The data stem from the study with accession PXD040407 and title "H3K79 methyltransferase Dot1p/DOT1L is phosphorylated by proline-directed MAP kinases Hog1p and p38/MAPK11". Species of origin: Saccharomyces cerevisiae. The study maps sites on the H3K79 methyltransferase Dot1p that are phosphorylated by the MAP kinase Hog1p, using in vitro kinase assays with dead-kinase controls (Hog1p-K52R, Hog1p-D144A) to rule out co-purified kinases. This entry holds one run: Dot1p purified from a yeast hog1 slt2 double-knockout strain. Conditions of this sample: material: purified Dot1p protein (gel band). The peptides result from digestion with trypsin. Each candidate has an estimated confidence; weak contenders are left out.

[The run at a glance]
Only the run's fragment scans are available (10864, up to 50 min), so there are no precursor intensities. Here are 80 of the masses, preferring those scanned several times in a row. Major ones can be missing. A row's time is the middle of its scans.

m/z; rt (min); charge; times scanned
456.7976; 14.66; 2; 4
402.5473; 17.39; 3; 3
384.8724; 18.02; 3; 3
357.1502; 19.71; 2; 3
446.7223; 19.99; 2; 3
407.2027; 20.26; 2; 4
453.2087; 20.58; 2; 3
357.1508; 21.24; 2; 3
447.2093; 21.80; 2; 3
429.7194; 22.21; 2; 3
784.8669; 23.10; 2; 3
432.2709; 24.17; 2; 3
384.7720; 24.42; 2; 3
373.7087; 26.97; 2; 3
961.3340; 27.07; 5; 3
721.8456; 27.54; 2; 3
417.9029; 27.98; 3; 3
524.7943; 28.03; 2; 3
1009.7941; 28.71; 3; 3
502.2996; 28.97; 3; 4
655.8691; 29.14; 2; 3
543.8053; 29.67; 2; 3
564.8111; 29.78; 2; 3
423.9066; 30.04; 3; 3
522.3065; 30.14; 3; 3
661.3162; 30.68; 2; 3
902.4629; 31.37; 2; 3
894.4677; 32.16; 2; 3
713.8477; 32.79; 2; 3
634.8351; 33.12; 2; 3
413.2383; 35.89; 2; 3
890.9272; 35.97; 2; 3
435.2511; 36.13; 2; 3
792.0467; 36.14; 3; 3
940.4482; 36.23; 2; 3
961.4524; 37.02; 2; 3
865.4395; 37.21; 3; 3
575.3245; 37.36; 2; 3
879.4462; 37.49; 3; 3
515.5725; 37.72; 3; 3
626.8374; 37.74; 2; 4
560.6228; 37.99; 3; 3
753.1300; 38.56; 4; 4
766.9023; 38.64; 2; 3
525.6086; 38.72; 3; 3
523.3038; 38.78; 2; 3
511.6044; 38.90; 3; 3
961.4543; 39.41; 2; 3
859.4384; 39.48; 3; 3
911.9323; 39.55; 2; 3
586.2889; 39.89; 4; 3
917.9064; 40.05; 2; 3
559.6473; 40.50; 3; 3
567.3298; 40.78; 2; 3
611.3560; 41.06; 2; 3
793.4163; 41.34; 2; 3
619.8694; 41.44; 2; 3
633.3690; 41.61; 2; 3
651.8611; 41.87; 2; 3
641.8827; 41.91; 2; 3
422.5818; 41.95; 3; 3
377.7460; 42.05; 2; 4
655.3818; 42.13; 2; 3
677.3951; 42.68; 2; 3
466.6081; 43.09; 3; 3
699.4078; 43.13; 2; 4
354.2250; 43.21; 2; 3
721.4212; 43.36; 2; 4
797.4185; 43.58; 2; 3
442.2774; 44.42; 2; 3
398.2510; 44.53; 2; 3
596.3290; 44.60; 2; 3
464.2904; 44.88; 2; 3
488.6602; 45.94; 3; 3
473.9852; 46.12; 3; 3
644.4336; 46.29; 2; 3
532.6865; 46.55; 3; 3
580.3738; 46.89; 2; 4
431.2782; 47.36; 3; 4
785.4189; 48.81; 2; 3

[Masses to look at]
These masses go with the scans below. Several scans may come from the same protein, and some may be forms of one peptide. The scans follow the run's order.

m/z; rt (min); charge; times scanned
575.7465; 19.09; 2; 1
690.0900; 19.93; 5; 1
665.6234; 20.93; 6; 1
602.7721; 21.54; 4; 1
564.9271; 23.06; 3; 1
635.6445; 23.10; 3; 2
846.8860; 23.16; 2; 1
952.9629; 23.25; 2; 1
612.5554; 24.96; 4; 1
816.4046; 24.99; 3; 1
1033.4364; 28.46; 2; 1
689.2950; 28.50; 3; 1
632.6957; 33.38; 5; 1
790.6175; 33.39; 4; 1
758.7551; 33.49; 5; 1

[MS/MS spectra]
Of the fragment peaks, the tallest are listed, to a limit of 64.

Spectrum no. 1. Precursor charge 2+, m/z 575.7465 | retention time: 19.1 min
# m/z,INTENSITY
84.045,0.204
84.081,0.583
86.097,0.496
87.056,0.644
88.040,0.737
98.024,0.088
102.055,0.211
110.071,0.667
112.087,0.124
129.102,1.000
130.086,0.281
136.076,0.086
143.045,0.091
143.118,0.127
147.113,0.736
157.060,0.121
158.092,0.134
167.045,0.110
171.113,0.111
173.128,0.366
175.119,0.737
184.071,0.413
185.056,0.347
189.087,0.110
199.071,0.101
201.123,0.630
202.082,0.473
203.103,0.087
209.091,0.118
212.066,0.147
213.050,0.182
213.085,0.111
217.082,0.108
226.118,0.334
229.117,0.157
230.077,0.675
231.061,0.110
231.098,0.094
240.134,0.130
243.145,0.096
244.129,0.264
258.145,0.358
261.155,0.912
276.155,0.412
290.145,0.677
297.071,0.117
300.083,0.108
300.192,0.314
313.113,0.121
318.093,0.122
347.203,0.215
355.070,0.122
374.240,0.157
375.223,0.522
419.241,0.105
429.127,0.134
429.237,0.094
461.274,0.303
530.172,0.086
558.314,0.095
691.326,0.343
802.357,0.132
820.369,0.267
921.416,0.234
Suggested sequence: NDTEDDSINK - very high
Matched peaks: 84.045 = immonium E-H2O, 84.081 = immonium K-NH3, 86.097 = immonium L/I, 87.056 = a1, 88.040 = immonium D, 102.055 = immonium E, 129.102 = y1-H2O, 130.086 = y1-NH3, 147.113 = y1, 202.082 = a2, 212.066 = b2-H2O, 213.050 = b2-NH3, 230.077 = b2, 243.145 = y2-H2O, 244.129 = y2-NH3, 261.155 = y2, 300.083 = internal DDS-H2O, 313.113 = b3-H2O, 318.093 = internal DDS, 374.240 = y3, 461.274 = y4, 691.326 = y6, 802.357 = y7-H2O, 820.369 = y7, 921.416 = y8

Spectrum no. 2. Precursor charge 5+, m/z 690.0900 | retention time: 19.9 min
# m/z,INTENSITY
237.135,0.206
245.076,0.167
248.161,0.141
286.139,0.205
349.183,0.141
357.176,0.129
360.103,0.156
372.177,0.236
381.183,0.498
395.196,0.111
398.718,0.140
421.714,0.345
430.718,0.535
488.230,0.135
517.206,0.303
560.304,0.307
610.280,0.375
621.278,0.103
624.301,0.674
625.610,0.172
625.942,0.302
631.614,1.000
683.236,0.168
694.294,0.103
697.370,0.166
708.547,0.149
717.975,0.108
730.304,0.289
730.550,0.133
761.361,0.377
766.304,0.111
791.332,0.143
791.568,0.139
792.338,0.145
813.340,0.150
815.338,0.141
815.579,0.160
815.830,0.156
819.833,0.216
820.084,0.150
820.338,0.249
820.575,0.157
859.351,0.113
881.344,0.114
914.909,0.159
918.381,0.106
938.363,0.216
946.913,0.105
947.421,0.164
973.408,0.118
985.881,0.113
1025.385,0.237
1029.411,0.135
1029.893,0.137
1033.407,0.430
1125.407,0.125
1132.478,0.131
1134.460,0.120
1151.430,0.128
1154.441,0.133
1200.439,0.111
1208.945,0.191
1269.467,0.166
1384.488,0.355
Suggested sequence: GLDDESGPTHGNDSGN[Deamidated]HRHNEEDDVHTQM[Oxidation]TK - very low; GLDDESGPTHGN[Deamidated]DSGNHRHNEEDDVHTQM[Oxidation]TK - very low; GLDDESGPTHGNDSGNHRHN[Deamidated]EEDDVHTQM[Oxidation]TK - very low; GLDDESGPTHGNDSGNHRHNEEDDVHTQM[Oxidation]TK selected as M+1 - very low
Matched peaks (best match): 248.161 = y2, 286.139 = b3, 349.183 = y6-CH4SO(2+), 360.103 = internal DDE, 372.177 = y6-H2O(2+), 381.183 = y6(2+), 395.196 = y3, 398.718 = y7-CH4SO(2+), 421.714 = y7-H2O(2+), 430.718 = y7(2+), 488.230 = y8(2+), 560.304 = y5-CH4SO, 624.301 = y5, 631.614 = y15(3+), 717.975 = y18(3+), 761.361 = y6, 791.332 = y13-H2O(2+), 813.340 = y21(3+), 946.913 = y15(2+), 947.421 = y15(2+)+i

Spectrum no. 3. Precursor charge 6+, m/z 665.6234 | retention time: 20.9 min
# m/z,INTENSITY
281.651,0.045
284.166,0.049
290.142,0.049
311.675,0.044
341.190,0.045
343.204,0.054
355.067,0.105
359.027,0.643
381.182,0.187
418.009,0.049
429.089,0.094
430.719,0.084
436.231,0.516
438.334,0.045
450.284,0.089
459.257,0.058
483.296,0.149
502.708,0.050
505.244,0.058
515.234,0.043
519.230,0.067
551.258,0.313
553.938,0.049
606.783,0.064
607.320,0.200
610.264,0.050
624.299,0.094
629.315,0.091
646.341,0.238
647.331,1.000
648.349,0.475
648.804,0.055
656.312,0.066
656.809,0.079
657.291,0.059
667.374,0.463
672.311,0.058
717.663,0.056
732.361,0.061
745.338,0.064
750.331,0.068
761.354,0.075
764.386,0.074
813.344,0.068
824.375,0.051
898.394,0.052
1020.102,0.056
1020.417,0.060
Suggested sequence: ASIDRGLDDESGPTHGNDSGNHRHN[Deamidated]EEDDVHTQM[Oxidation]TK - very low; ASIDRGLDDESGPTHGNDSGNHRHNEEDDVHTQM[Oxidation]TK selected as M+1 - very low; ASIDRGLDDESGPTHGN[Deamidated]DSGNHRHNEEDDVHTQM[Oxidation]TK - very low; ASIDRGLDDESGPTHGNDSGN[Deamidated]HRHNEEDDVHTQM[Oxidation]TK - very low
Matched peaks (best match): 381.182 = y6(2+), 430.719 = y7(2+), 459.257 = y4-CH4SO, 505.244 = y4-H2O, 610.264 = y10(2+), 624.299 = y5, 657.291 = b13(2+), 761.354 = y6, 813.344 = y21(3+)

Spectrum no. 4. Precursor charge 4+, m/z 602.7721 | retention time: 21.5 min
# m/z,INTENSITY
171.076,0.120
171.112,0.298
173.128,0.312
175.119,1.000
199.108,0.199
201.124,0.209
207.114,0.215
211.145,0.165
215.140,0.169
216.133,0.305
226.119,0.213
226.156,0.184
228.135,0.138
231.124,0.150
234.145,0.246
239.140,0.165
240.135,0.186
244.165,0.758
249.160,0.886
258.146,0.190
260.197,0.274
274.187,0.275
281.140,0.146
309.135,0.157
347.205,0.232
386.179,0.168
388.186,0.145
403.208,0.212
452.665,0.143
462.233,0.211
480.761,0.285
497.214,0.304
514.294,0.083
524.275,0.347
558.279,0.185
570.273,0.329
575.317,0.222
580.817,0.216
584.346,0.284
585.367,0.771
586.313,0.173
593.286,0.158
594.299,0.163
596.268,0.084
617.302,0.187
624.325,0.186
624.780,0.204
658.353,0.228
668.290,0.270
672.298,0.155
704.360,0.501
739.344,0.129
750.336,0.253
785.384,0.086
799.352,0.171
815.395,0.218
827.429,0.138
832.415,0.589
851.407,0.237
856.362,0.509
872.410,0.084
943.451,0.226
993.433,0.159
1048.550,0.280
Suggested sequence: ASIDRGLDDESGPTHGNDSGNHR selected as M+1 - high
Matched peaks: 175.119 = y1, 244.165 = a3, 497.214 = y9(2+), 570.273 = y5, 596.268 = y11(2+), 624.780 = y12(2+), 668.290 = y13(2+), 750.336 = y21(3+), 799.352 = y7, 856.362 = y8, 943.451 = b9, 993.433 = y9

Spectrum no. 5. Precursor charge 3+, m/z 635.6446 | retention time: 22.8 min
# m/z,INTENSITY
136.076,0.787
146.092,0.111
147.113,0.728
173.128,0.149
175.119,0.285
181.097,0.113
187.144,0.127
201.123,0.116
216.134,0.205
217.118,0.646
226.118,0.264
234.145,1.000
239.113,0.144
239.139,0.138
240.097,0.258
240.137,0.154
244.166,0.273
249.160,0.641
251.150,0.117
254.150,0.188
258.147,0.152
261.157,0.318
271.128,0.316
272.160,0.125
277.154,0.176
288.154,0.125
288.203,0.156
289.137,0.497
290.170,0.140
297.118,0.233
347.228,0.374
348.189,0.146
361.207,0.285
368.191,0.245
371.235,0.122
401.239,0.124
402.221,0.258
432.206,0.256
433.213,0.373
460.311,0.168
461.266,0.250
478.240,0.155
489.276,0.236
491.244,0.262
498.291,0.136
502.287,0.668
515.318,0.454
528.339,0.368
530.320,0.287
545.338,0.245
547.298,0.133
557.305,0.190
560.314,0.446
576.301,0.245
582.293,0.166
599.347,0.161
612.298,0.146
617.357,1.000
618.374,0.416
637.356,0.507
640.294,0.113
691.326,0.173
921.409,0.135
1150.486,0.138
Against scan 1, this peptide measures about 754.43 Da heavier. The peaks in common include that scan's y1, y2, y4, y6 and y8.
Suggested sequence: QQGVTIKNDTEDDSINK - high
Matched peaks: 147.113 = y1, 239.113 = b2-H2O, 240.097 = b2-NH3, 261.157 = y2, 297.118 = b3-NH3, 461.266 = y4, 576.301 = y5, 691.326 = y6, 921.409 = y8, 1150.486 = y10

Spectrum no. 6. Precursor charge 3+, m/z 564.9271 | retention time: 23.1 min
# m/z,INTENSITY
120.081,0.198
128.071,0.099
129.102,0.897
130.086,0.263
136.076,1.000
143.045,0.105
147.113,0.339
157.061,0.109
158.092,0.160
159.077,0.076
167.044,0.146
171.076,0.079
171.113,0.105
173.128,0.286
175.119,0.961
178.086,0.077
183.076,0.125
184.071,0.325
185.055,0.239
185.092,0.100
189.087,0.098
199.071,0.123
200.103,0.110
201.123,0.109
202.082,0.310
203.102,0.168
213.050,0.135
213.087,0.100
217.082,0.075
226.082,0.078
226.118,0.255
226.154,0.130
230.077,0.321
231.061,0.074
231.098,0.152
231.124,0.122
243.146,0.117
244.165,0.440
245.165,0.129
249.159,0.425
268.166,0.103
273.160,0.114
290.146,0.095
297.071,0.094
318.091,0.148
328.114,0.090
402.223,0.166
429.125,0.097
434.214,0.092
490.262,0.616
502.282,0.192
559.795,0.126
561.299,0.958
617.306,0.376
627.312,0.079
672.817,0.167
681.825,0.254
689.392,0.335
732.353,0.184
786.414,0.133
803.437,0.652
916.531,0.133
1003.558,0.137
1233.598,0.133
Compared with scan 1, the neutral mass is about 542.28 Da heavier. Recurring here: scan 1's b2. Shifted by that mass: that scan's y1 to 689.392 (y6 here), y2 to 803.437 (y7 here), y3 to 916.531 (y8 here), y4 to 1003.558 (y9 here), y6 to 1233.598 (y11 here).
Suggested sequence: NDTEDDSINKASIDR - very high
Matched peaks: 158.092 = y1-NH3, 159.077 = internal AS, 173.128 = internal SI-CO, 175.119 = y1, 189.087 = internal DT-CO, 199.071 = internal DT-H2O, 201.123 = internal SI, 202.082 = a2, 203.102 = internal TE-CO, 213.050 = b2-NH3, 213.087 = internal TE-H2O, 217.082 = internal DT, 230.077 = b2, 231.061 = internal DD, 231.098 = internal TE, 243.146 = internal NK, 290.146 = y2, 318.091 = internal DDS, 402.223 = y7(2+), 490.262 = y4, 502.282 = y9(2+), 559.795 = y10(2+), 561.299 = y5, 617.306 = y11(2+), 672.817 = y12-H2O(2+), 681.825 = y12(2+), 689.392 = y6, 732.353 = y13(2+), 786.414 = y7-NH3, 803.437 = y7, 916.531 = y8, 1003.558 = y9, 1233.598 = y11

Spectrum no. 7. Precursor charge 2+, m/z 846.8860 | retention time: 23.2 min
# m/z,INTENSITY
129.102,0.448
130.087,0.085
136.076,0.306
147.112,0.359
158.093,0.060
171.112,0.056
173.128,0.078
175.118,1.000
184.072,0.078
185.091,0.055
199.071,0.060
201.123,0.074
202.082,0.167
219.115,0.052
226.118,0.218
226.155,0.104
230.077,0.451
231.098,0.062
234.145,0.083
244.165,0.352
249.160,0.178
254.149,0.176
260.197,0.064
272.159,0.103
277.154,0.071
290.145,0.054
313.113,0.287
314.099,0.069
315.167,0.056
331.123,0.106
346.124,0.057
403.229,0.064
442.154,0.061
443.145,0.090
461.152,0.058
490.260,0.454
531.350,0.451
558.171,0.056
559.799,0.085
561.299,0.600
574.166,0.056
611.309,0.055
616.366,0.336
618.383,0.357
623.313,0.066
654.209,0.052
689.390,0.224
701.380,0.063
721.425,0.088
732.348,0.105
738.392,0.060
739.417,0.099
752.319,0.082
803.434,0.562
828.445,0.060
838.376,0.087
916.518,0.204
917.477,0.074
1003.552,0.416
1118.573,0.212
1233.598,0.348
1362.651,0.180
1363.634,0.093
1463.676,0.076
Same neutral mass as scan 6, in a different charge state and at about the same time. The peaks in common include that scan's y5, y6, y7, y8, y9, y10(2+), y11 and y13(2+).
Suggested sequence: NDTEDDSINKASIDR - very high
Matched peaks: 158.093 = y1-NH3, 173.128 = internal SI-CO, 175.118 = y1, 201.123 = internal SI, 202.082 = a2, 230.077 = b2, 231.098 = internal TE, 254.149 = internal ASI-H2O, 272.159 = internal ASI, 290.145 = y2, 313.113 = b3-H2O, 314.099 = b3-NH3, 315.167 = internal SIN, 331.123 = b3, 346.124 = internal DTE, 403.229 = y3, 442.154 = b4-H2O, 443.145 = b4-NH3, 461.152 = internal DTED, 490.260 = y4, 558.171 = b5-NH3, 559.799 = y10(2+), 561.299 = y5, 689.390 = y6, 732.348 = y13(2+), 803.434 = y7, 838.376 = precursor-NH3(2+), 916.518 = y8, 1003.552 = y9, 1118.573 = y10, 1233.598 = y11, 1362.651 = y12, 1463.676 = y13

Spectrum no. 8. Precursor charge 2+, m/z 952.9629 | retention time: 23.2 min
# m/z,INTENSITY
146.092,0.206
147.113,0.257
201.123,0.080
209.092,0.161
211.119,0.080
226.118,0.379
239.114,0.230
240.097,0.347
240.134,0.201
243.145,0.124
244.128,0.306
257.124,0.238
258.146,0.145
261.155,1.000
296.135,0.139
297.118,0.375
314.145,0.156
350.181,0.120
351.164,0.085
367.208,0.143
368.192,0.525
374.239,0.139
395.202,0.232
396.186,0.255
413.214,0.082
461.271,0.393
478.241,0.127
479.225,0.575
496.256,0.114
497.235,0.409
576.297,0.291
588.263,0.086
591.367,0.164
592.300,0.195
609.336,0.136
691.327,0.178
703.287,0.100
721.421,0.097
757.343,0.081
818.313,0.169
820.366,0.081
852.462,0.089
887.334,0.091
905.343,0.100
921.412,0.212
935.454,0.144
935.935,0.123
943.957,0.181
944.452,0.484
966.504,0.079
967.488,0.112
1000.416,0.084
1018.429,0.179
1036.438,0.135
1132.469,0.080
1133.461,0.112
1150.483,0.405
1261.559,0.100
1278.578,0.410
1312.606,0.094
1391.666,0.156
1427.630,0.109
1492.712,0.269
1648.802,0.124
Same neutral mass as scan 5, in a different charge state and at about the same time. Recurring here: that scan's y1, y2, y4, y5, y6, y8 and y10.
Suggested sequence: QQGVTIKNDTEDDSINK - very high
Matched peaks: 147.113 = y1, 201.123 = internal VT, 239.114 = b2-H2O, 240.097 = b2-NH3, 240.134 = internal GVT-H2O, 243.145 = y2-H2O, 244.128 = y2-NH3, 257.124 = b2, 258.146 = internal GVT, 261.155 = y2, 296.135 = b3-H2O, 297.118 = b3-NH3, 314.145 = b3, 374.239 = y3, 395.202 = b4-H2O, 396.186 = b4-NH3, 413.214 = b4, 461.271 = y4, 497.235 = b5-NH3, 576.297 = y5, 609.336 = b6-H2O, 691.327 = y6, 757.343 = b14-H2O(2+), 820.366 = y7, 852.462 = b8-NH3, 921.412 = y8, 943.957 = precursor-H2O(2+), 944.452 = precursor-NH3(2+), 966.504 = b9-H2O, 967.488 = b9-NH3, 1018.429 = y9-H2O, 1036.438 = y9, 1132.469 = y10-H2O, 1133.461 = y10-NH3, 1150.483 = y10, 1261.559 = y11-NH3, 1278.578 = y11, 1312.606 = b12-NH3, 1391.666 = y12, 1427.630 = b13-NH3, 1492.712 = y13, 1648.802 = y15

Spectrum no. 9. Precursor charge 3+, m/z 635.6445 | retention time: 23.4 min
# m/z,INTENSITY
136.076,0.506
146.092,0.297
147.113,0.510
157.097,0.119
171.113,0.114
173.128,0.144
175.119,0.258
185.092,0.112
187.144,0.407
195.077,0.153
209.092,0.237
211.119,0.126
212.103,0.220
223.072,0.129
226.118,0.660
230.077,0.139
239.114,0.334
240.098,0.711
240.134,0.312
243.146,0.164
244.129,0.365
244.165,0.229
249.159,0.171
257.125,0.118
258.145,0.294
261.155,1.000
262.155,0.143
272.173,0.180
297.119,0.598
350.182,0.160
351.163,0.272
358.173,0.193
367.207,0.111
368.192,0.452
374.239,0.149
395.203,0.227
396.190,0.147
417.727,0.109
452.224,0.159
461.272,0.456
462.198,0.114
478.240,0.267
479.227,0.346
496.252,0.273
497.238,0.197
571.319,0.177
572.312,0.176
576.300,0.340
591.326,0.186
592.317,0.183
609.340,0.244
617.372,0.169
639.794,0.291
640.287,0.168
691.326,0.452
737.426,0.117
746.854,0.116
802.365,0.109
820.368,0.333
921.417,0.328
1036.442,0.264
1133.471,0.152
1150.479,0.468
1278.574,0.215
Same precursor as scan 5. The peaks in common include that scan's y1, y2, y4, y5, y6, y8 and y10.
Suggested sequence: QQGVTIKNDTEDDSINK - very high
Matched peaks: 147.113 = y1, 157.097 = internal GV, 230.077 = internal ND, 239.114 = b2-H2O, 240.098 = b2-NH3, 240.134 = internal GVT-H2O, 243.146 = y2-H2O, 244.129 = y2-NH3, 257.125 = b2, 258.145 = internal GVT, 261.155 = y2, 297.119 = b3-NH3, 358.173 = internal KND, 374.239 = y3, 395.203 = b4-H2O, 396.190 = b4-NH3, 461.272 = y4, 496.252 = b5-H2O, 497.238 = b5-NH3, 576.300 = y5, 609.340 = b6-H2O, 639.794 = y11(2+), 691.326 = y6, 737.426 = b7-H2O, 746.854 = y13(2+), 820.368 = y7, 921.417 = y8, 1036.442 = y9, 1150.479 = y10, 1278.574 = y11

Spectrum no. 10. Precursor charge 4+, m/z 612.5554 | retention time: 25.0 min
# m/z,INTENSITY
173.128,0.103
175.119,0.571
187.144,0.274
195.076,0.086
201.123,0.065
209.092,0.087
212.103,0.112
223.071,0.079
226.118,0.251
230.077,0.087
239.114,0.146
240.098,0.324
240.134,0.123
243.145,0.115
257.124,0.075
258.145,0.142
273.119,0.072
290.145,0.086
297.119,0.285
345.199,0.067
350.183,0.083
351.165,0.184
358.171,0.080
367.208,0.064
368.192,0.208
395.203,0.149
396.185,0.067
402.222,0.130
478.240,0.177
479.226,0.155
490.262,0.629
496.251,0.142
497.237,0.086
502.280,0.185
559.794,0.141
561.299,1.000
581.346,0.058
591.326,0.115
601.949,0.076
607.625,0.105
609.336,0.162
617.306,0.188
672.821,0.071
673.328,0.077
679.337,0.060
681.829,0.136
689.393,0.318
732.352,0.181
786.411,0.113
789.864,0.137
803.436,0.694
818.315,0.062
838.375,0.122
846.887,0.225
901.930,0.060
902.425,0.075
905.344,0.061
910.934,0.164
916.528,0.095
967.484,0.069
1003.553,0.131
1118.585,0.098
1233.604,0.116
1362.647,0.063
Relative to scan 5, the neutral mass is about 542.28 Da heavier. Moved by the same mass: that scan's y1 to 689.393 (y6 here), y2 to 803.436 (y7 here), y4 to 1003.553 (y9 here), y5 to 1118.585 (y10 here), y6 to 1233.604 (y11 here).
Suggested sequence: QQGVTIKNDTEDDSINKASIDR - very high
Matched peaks: 173.128 = internal VT-CO, 175.119 = y1, 201.123 = internal VT, 230.077 = internal ND, 239.114 = b2-H2O, 240.098 = b2-NH3, 240.134 = internal GVT-H2O, 243.145 = internal KN, 257.124 = b2, 258.145 = internal GVT, 273.119 = y2-NH3, 290.145 = y2, 297.119 = b3-NH3, 345.199 = y6(2+), 358.171 = internal KND, 395.203 = b4-H2O, 396.185 = b4-NH3, 402.222 = y7(2+), 490.262 = y4, 496.251 = b5-H2O, 497.237 = b5-NH3, 502.280 = y9(2+), 559.794 = y10(2+), 561.299 = y5, 607.625 = y16(3+), 609.336 = b6-H2O, 617.306 = y11(2+), 672.821 = y12-H2O(2+), 673.328 = y12-H2O(2+)+i, 681.829 = y12(2+), 689.393 = y6, 732.352 = y13(2+), 786.411 = y7-NH3, 789.864 = y14(2+), 803.436 = y7, 838.375 = y15-NH3(2+), 846.887 = y15(2+), 901.930 = y16-H2O(2+), 902.425 = y16-NH3(2+), 910.934 = y16(2+), 916.528 = y8, 967.484 = y17(2+), 1003.553 = y9, 1118.585 = y10, 1233.604 = y11, 1362.647 = y12

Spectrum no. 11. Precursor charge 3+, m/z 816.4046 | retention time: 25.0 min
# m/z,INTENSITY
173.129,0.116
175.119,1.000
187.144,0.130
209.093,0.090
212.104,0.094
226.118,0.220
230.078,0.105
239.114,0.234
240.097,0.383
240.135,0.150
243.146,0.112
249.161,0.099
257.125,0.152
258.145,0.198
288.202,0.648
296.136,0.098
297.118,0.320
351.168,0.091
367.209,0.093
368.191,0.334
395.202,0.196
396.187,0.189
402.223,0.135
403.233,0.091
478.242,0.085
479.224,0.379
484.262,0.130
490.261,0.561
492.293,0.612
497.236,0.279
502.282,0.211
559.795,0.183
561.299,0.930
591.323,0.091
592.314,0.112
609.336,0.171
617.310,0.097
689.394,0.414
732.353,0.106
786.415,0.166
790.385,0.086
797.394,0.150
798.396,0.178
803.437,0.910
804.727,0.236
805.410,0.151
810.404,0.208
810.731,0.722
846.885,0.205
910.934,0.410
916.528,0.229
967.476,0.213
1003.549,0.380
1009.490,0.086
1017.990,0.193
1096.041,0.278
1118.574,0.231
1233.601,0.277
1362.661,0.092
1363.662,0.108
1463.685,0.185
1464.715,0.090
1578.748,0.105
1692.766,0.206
Same neutral mass as scan 10, in a different charge state and at about the same time. The peaks in common include that scan's y10(2+), y11, y11(2+), y12, y13(2+), y15(2+), y16(2+) and y17(2+).
Suggested sequence: QQGVTIKNDTEDDSINKASIDR - very high
Matched peaks: 175.119 = y1, 230.078 = internal ND, 239.114 = b2-H2O, 240.097 = b2-NH3, 240.135 = internal GVT-H2O, 243.146 = internal KN, 257.125 = b2, 258.145 = internal GVT, 296.136 = b3-H2O, 297.118 = b3-NH3, 395.202 = b4-H2O, 396.187 = b4-NH3, 402.223 = y7(2+), 403.233 = y3, 490.261 = y4, 497.236 = b5-NH3, 502.282 = y9(2+), 559.795 = y10(2+), 561.299 = y5, 609.336 = b6-H2O, 617.310 = y11(2+), 689.394 = y6, 732.353 = y13(2+), 786.415 = y7-NH3, 803.437 = y7, 810.404 = precursor-H2O(3+), 810.731 = precursor-NH3(3+), 846.885 = y15(2+), 910.934 = y16(2+), 916.528 = y8, 967.476 = y17(2+), 1003.549 = y9, 1009.490 = y18-NH3(2+), 1017.990 = y18(2+), 1096.041 = y20(2+), 1118.574 = y10, 1233.601 = y11, 1362.661 = y12, 1363.662 = y12+i, 1463.685 = y13, 1578.748 = y14, 1692.766 = y15

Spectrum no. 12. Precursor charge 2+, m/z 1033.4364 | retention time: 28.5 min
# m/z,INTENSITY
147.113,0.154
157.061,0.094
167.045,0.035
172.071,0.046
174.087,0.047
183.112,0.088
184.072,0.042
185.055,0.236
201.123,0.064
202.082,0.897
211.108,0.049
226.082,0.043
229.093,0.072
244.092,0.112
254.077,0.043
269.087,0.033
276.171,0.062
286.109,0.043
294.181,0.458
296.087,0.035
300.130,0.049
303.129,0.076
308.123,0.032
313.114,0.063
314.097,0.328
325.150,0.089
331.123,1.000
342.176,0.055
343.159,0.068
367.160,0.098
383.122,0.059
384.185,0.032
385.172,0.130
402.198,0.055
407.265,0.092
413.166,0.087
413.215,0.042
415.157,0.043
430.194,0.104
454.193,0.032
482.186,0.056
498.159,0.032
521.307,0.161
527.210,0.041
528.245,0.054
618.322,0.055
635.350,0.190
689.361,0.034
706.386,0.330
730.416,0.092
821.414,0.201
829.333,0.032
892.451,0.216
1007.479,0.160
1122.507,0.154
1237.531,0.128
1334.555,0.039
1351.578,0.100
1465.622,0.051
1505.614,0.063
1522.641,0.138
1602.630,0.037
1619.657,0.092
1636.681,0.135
Suggested sequence: SNEVNGNNDDDADANNIFK - very high
Matched peaks: 147.113 = y1, 172.071 = internal NG, 174.087 = a2, 184.072 = b2-H2O, 185.055 = b2-NH3, 202.082 = b2, 226.082 = internal NE-H2O, 229.093 = internal NN, 244.092 = internal NE, 276.171 = y2-H2O, 294.181 = y2, 300.130 = internal ANN, 303.129 = a3, 313.114 = b3-H2O, 314.097 = b3-NH3, 325.150 = internal NEV-H2O, 331.123 = b3, 342.176 = internal NNI, 343.159 = internal NEV, 402.198 = a4, 407.265 = y3, 413.166 = b4-NH3, 413.215 = internal ANNI, 415.157 = internal DANN, 430.194 = b4, 521.307 = y4, 527.210 = b5-NH3, 618.322 = y5-NH3, 635.350 = y5, 689.361 = y6-NH3, 706.386 = y6, 821.414 = y7, 892.451 = y8, 1007.479 = y9, 1122.507 = y10, 1237.531 = y11, 1334.555 = y12-NH3, 1351.578 = y12, 1465.622 = y13, 1505.614 = y14-NH3, 1522.641 = y14, 1619.657 = y15-NH3, 1636.681 = y15

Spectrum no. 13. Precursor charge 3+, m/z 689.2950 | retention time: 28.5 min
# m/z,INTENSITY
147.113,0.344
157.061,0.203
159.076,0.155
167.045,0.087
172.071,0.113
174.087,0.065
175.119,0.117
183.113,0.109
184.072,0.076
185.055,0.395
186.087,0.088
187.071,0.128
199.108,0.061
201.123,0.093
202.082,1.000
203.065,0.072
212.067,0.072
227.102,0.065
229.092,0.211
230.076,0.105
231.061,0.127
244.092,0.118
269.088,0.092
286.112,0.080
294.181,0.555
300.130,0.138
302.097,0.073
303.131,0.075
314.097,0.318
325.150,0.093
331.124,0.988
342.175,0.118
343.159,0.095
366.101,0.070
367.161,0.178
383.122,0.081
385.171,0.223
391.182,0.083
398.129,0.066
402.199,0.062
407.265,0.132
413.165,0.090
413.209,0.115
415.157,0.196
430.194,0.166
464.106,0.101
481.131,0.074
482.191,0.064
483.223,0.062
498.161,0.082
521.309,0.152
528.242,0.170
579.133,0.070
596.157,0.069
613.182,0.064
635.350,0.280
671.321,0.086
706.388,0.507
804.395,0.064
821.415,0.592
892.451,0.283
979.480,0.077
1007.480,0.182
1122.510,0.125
Same neutral mass as scan 12, in a different charge state and at about the same time. The peaks in common include scan 12's y3, y4, y5, y6, y7, y8, y9 and y10.
Suggested sequence: SNEVNGNNDDDADANNIFK - very high
Matched peaks: 147.113 = y1, 159.076 = internal DA-CO, 172.071 = internal NG, 174.087 = a2, 184.072 = b2-H2O, 185.055 = b2-NH3, 186.087 = internal AN, 187.071 = internal DA, 202.082 = b2, 203.065 = internal DD-CO, 229.092 = internal NN, 230.076 = internal ND, 231.061 = internal DD, 244.092 = internal NE, 286.112 = internal NGN, 294.181 = y2, 300.130 = internal ANN, 302.097 = internal DDA, 303.131 = a3, 314.097 = b3-NH3, 325.150 = internal NEV-H2O, 331.124 = b3, 342.175 = internal NNI, 343.159 = internal NEV, 402.199 = a4, 407.265 = y3, 413.165 = b4-NH3, 415.157 = internal DANN, 430.194 = b4, 521.309 = y4, 635.350 = y5, 706.388 = y6, 804.395 = y7-NH3, 821.415 = y7, 892.451 = y8, 1007.480 = y9, 1122.510 = y10

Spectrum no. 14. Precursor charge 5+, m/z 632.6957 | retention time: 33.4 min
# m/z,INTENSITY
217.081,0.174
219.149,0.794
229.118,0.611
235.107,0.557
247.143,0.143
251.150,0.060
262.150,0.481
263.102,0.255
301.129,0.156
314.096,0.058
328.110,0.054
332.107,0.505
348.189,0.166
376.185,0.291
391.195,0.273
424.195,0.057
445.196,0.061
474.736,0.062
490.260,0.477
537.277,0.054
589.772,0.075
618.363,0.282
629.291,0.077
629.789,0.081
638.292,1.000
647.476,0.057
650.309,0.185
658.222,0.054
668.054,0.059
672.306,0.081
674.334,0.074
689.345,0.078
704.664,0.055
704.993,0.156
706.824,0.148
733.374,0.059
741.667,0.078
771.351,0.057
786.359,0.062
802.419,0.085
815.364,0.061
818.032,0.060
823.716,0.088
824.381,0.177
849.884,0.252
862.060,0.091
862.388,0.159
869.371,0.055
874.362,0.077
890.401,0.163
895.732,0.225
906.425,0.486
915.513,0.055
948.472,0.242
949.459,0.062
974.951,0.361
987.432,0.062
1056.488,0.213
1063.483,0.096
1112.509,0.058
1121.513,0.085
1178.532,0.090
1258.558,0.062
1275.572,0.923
Suggested sequence: LDFVTDDLEYHLANTHPDDTNDKVESR - very high
Matched peaks: 217.081 = internal TD, 219.149 = internal FV-CO, 229.118 = b2, 235.107 = internal DF-CO, 247.143 = internal FV, 251.150 = internal HL, 262.150 = y2, 263.102 = internal DF, 301.129 = internal YH, 314.096 = internal TDD-H2O, 328.110 = internal PDD, 332.107 = internal TDD, 348.189 = a3, 376.185 = b3, 391.195 = y3, 424.195 = internal ANTH, 474.736 = y8(2+), 490.260 = y4, 589.772 = y10(2+), 618.363 = y5, 629.291 = precursor-NH3(5+), 629.789 = y11-NH3(2+), 638.292 = y11(2+), 650.309 = y17(3+), 704.664 = y18(3+), 706.824 = y12(2+), 733.374 = y6, 815.364 = b14-NH3(2+), 823.716 = y21(3+), 849.884 = y15(2+), 862.060 = y22(3+), 862.388 = y22(3+)+i, 895.732 = y23(3+), 906.425 = y16(2+), 948.472 = y8, 974.951 = y17(2+), 1056.488 = y18(2+), 1063.483 = y9, 1112.509 = y19-NH3(2+), 1178.532 = y10, 1258.558 = y11-NH3, 1275.572 = y11

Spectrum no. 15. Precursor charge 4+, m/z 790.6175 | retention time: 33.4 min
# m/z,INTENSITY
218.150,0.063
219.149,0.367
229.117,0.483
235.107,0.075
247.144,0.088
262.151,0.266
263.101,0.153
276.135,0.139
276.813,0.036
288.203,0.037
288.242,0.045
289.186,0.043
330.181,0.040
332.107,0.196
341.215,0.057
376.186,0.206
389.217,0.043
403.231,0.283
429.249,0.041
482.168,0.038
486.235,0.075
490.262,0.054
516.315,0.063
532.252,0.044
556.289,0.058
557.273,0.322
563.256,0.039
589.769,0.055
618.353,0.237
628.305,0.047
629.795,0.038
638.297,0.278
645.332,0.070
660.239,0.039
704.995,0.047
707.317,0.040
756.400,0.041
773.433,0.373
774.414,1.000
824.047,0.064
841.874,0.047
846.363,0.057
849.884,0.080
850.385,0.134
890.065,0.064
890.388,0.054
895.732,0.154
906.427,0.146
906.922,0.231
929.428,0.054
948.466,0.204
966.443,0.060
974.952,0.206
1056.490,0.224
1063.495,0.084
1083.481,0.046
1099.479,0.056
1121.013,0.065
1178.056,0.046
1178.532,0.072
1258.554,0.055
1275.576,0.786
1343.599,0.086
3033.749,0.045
Same neutral mass as scan 14, in a different charge state and at about the same time. Shared peaks include scan 14's y10(2+), y11, y11(2+), y15(2+), y16(2+), y17(2+), y18(2+) and y23(3+).
Suggested sequence: LDFVTDDLEYHLANTHPDDTNDKVESR - very high
Matched peaks: 219.149 = internal FV-CO, 229.117 = b2, 235.107 = internal DF-CO, 247.144 = internal FV, 262.151 = y2, 263.101 = internal DF, 332.107 = internal TDD, 376.186 = b3, 490.262 = y4, 532.252 = y9(2+), 589.769 = y10(2+), 618.353 = y5, 638.297 = y11(2+), 849.884 = y15(2+), 850.385 = y15(2+)+i, 895.732 = y23(3+), 906.427 = y16(2+), 906.922 = y16(2+)+i, 948.466 = y8, 966.443 = y17-NH3(2+), 974.952 = y17(2+), 1056.490 = y18(2+), 1063.495 = y9, 1121.013 = y19(2+), 1178.532 = y10, 1258.554 = y11-NH3, 1275.576 = y11

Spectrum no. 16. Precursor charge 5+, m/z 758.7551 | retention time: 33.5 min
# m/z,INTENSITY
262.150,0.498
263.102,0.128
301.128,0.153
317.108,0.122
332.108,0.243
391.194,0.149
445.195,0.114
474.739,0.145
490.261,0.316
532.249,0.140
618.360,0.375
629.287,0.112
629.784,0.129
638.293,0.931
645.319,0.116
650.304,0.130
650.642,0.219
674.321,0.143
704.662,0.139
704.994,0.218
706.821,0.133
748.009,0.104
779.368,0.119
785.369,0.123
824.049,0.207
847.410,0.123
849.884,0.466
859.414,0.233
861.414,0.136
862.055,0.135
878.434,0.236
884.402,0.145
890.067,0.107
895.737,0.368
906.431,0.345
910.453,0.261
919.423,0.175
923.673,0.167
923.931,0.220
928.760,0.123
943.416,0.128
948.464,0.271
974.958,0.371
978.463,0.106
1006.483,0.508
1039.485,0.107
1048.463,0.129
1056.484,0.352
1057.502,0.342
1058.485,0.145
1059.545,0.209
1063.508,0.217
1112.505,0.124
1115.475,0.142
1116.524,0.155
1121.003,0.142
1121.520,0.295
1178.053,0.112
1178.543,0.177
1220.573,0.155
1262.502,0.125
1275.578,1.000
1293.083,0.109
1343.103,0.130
Compared with scan 14, this peptide measures about 630.30 Da heavier. The peaks in common include that scan's y15(2+), y16(2+), y17(2+), y17(3+), y18(2+), y18(3+), y22(3+) and y23(3+). Shifted by that mass: scan 14's b2 to 859.414 (b8 here), b3 to 1006.483 (b9 here).
Suggested sequence: VSNDSKLDFVTDDLEYHLANTHPDDTNDKVESR - very high
Matched peaks: 262.150 = y2, 263.102 = internal DF, 301.128 = internal YH, 317.108 = internal SND, 332.108 = internal TDD, 391.194 = y3, 445.195 = internal TDDL, 474.739 = y8(2+), 490.261 = y4, 532.249 = y9(2+), 618.360 = y5, 629.287 = y11-H2O(2+), 629.784 = y11-NH3(2+), 638.293 = y11(2+), 650.304 = y17(3+), 650.642 = y17(3+)+i, 704.662 = y18(3+), 704.994 = y18(3+)+i, 706.821 = y12(2+), 785.369 = y20(3+), 849.884 = y15(2+), 859.414 = b8, 862.055 = y22(3+), 895.737 = y23(3+), 906.431 = y16(2+), 928.760 = y24(3+), 948.464 = y8, 974.958 = y17(2+), 1006.483 = b9, 1056.484 = y18(2+), 1063.508 = y9, 1112.505 = y19-NH3(2+), 1121.003 = y19(2+), 1275.578 = y11, 1343.103 = y23(2+)

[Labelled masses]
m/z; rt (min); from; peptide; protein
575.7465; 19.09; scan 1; NDTEDDSINK; ABF1
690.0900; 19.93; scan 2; GLDDESGPTHGNDSGN[Deamidated]HRHNEEDDVHTQM[Oxidation]TK (only a guess); ABF1, if the peptide is right
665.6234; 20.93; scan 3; ASIDRGLDDESGPTHGNDSGNHRHN[Deamidated]EEDDVHTQM[Oxidation]TK (only a guess); ABF1, if the peptide is right
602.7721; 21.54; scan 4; ASIDRGLDDESGPTHGNDSGNHR selected as M+1; ABF1
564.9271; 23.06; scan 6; NDTEDDSINKASIDR; ABF1
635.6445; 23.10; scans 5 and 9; QQGVTIKNDTEDDSINK; ABF1
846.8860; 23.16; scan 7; NDTEDDSINKASIDR; ABF1
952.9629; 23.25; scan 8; QQGVTIKNDTEDDSINK; ABF1
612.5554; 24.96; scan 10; QQGVTIKNDTEDDSINKASIDR; ABF1
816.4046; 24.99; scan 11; QQGVTIKNDTEDDSINKASIDR; ABF1
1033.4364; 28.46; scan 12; SNEVNGNNDDDADANNIFK; ABF1
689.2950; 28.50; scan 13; SNEVNGNNDDDADANNIFK; ABF1
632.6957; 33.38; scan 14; LDFVTDDLEYHLANTHPDDTNDKVESR; ABF1
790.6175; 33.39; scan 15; LDFVTDDLEYHLANTHPDDTNDKVESR; ABF1
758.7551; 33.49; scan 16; VSNDSKLDFVTDDLEYHLANTHPDDTNDKVESR; ABF1

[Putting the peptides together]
- Scans 1, 4, 5, 6, 7, 8, 9, 10, 11, 12, 13, 14, 15 and 16: 8 peptides of ARS-binding factor 1 (ABF1, P14164). These scans cover residues 128-219 of its 731 residues. Scans 2 and 3 may belong here too.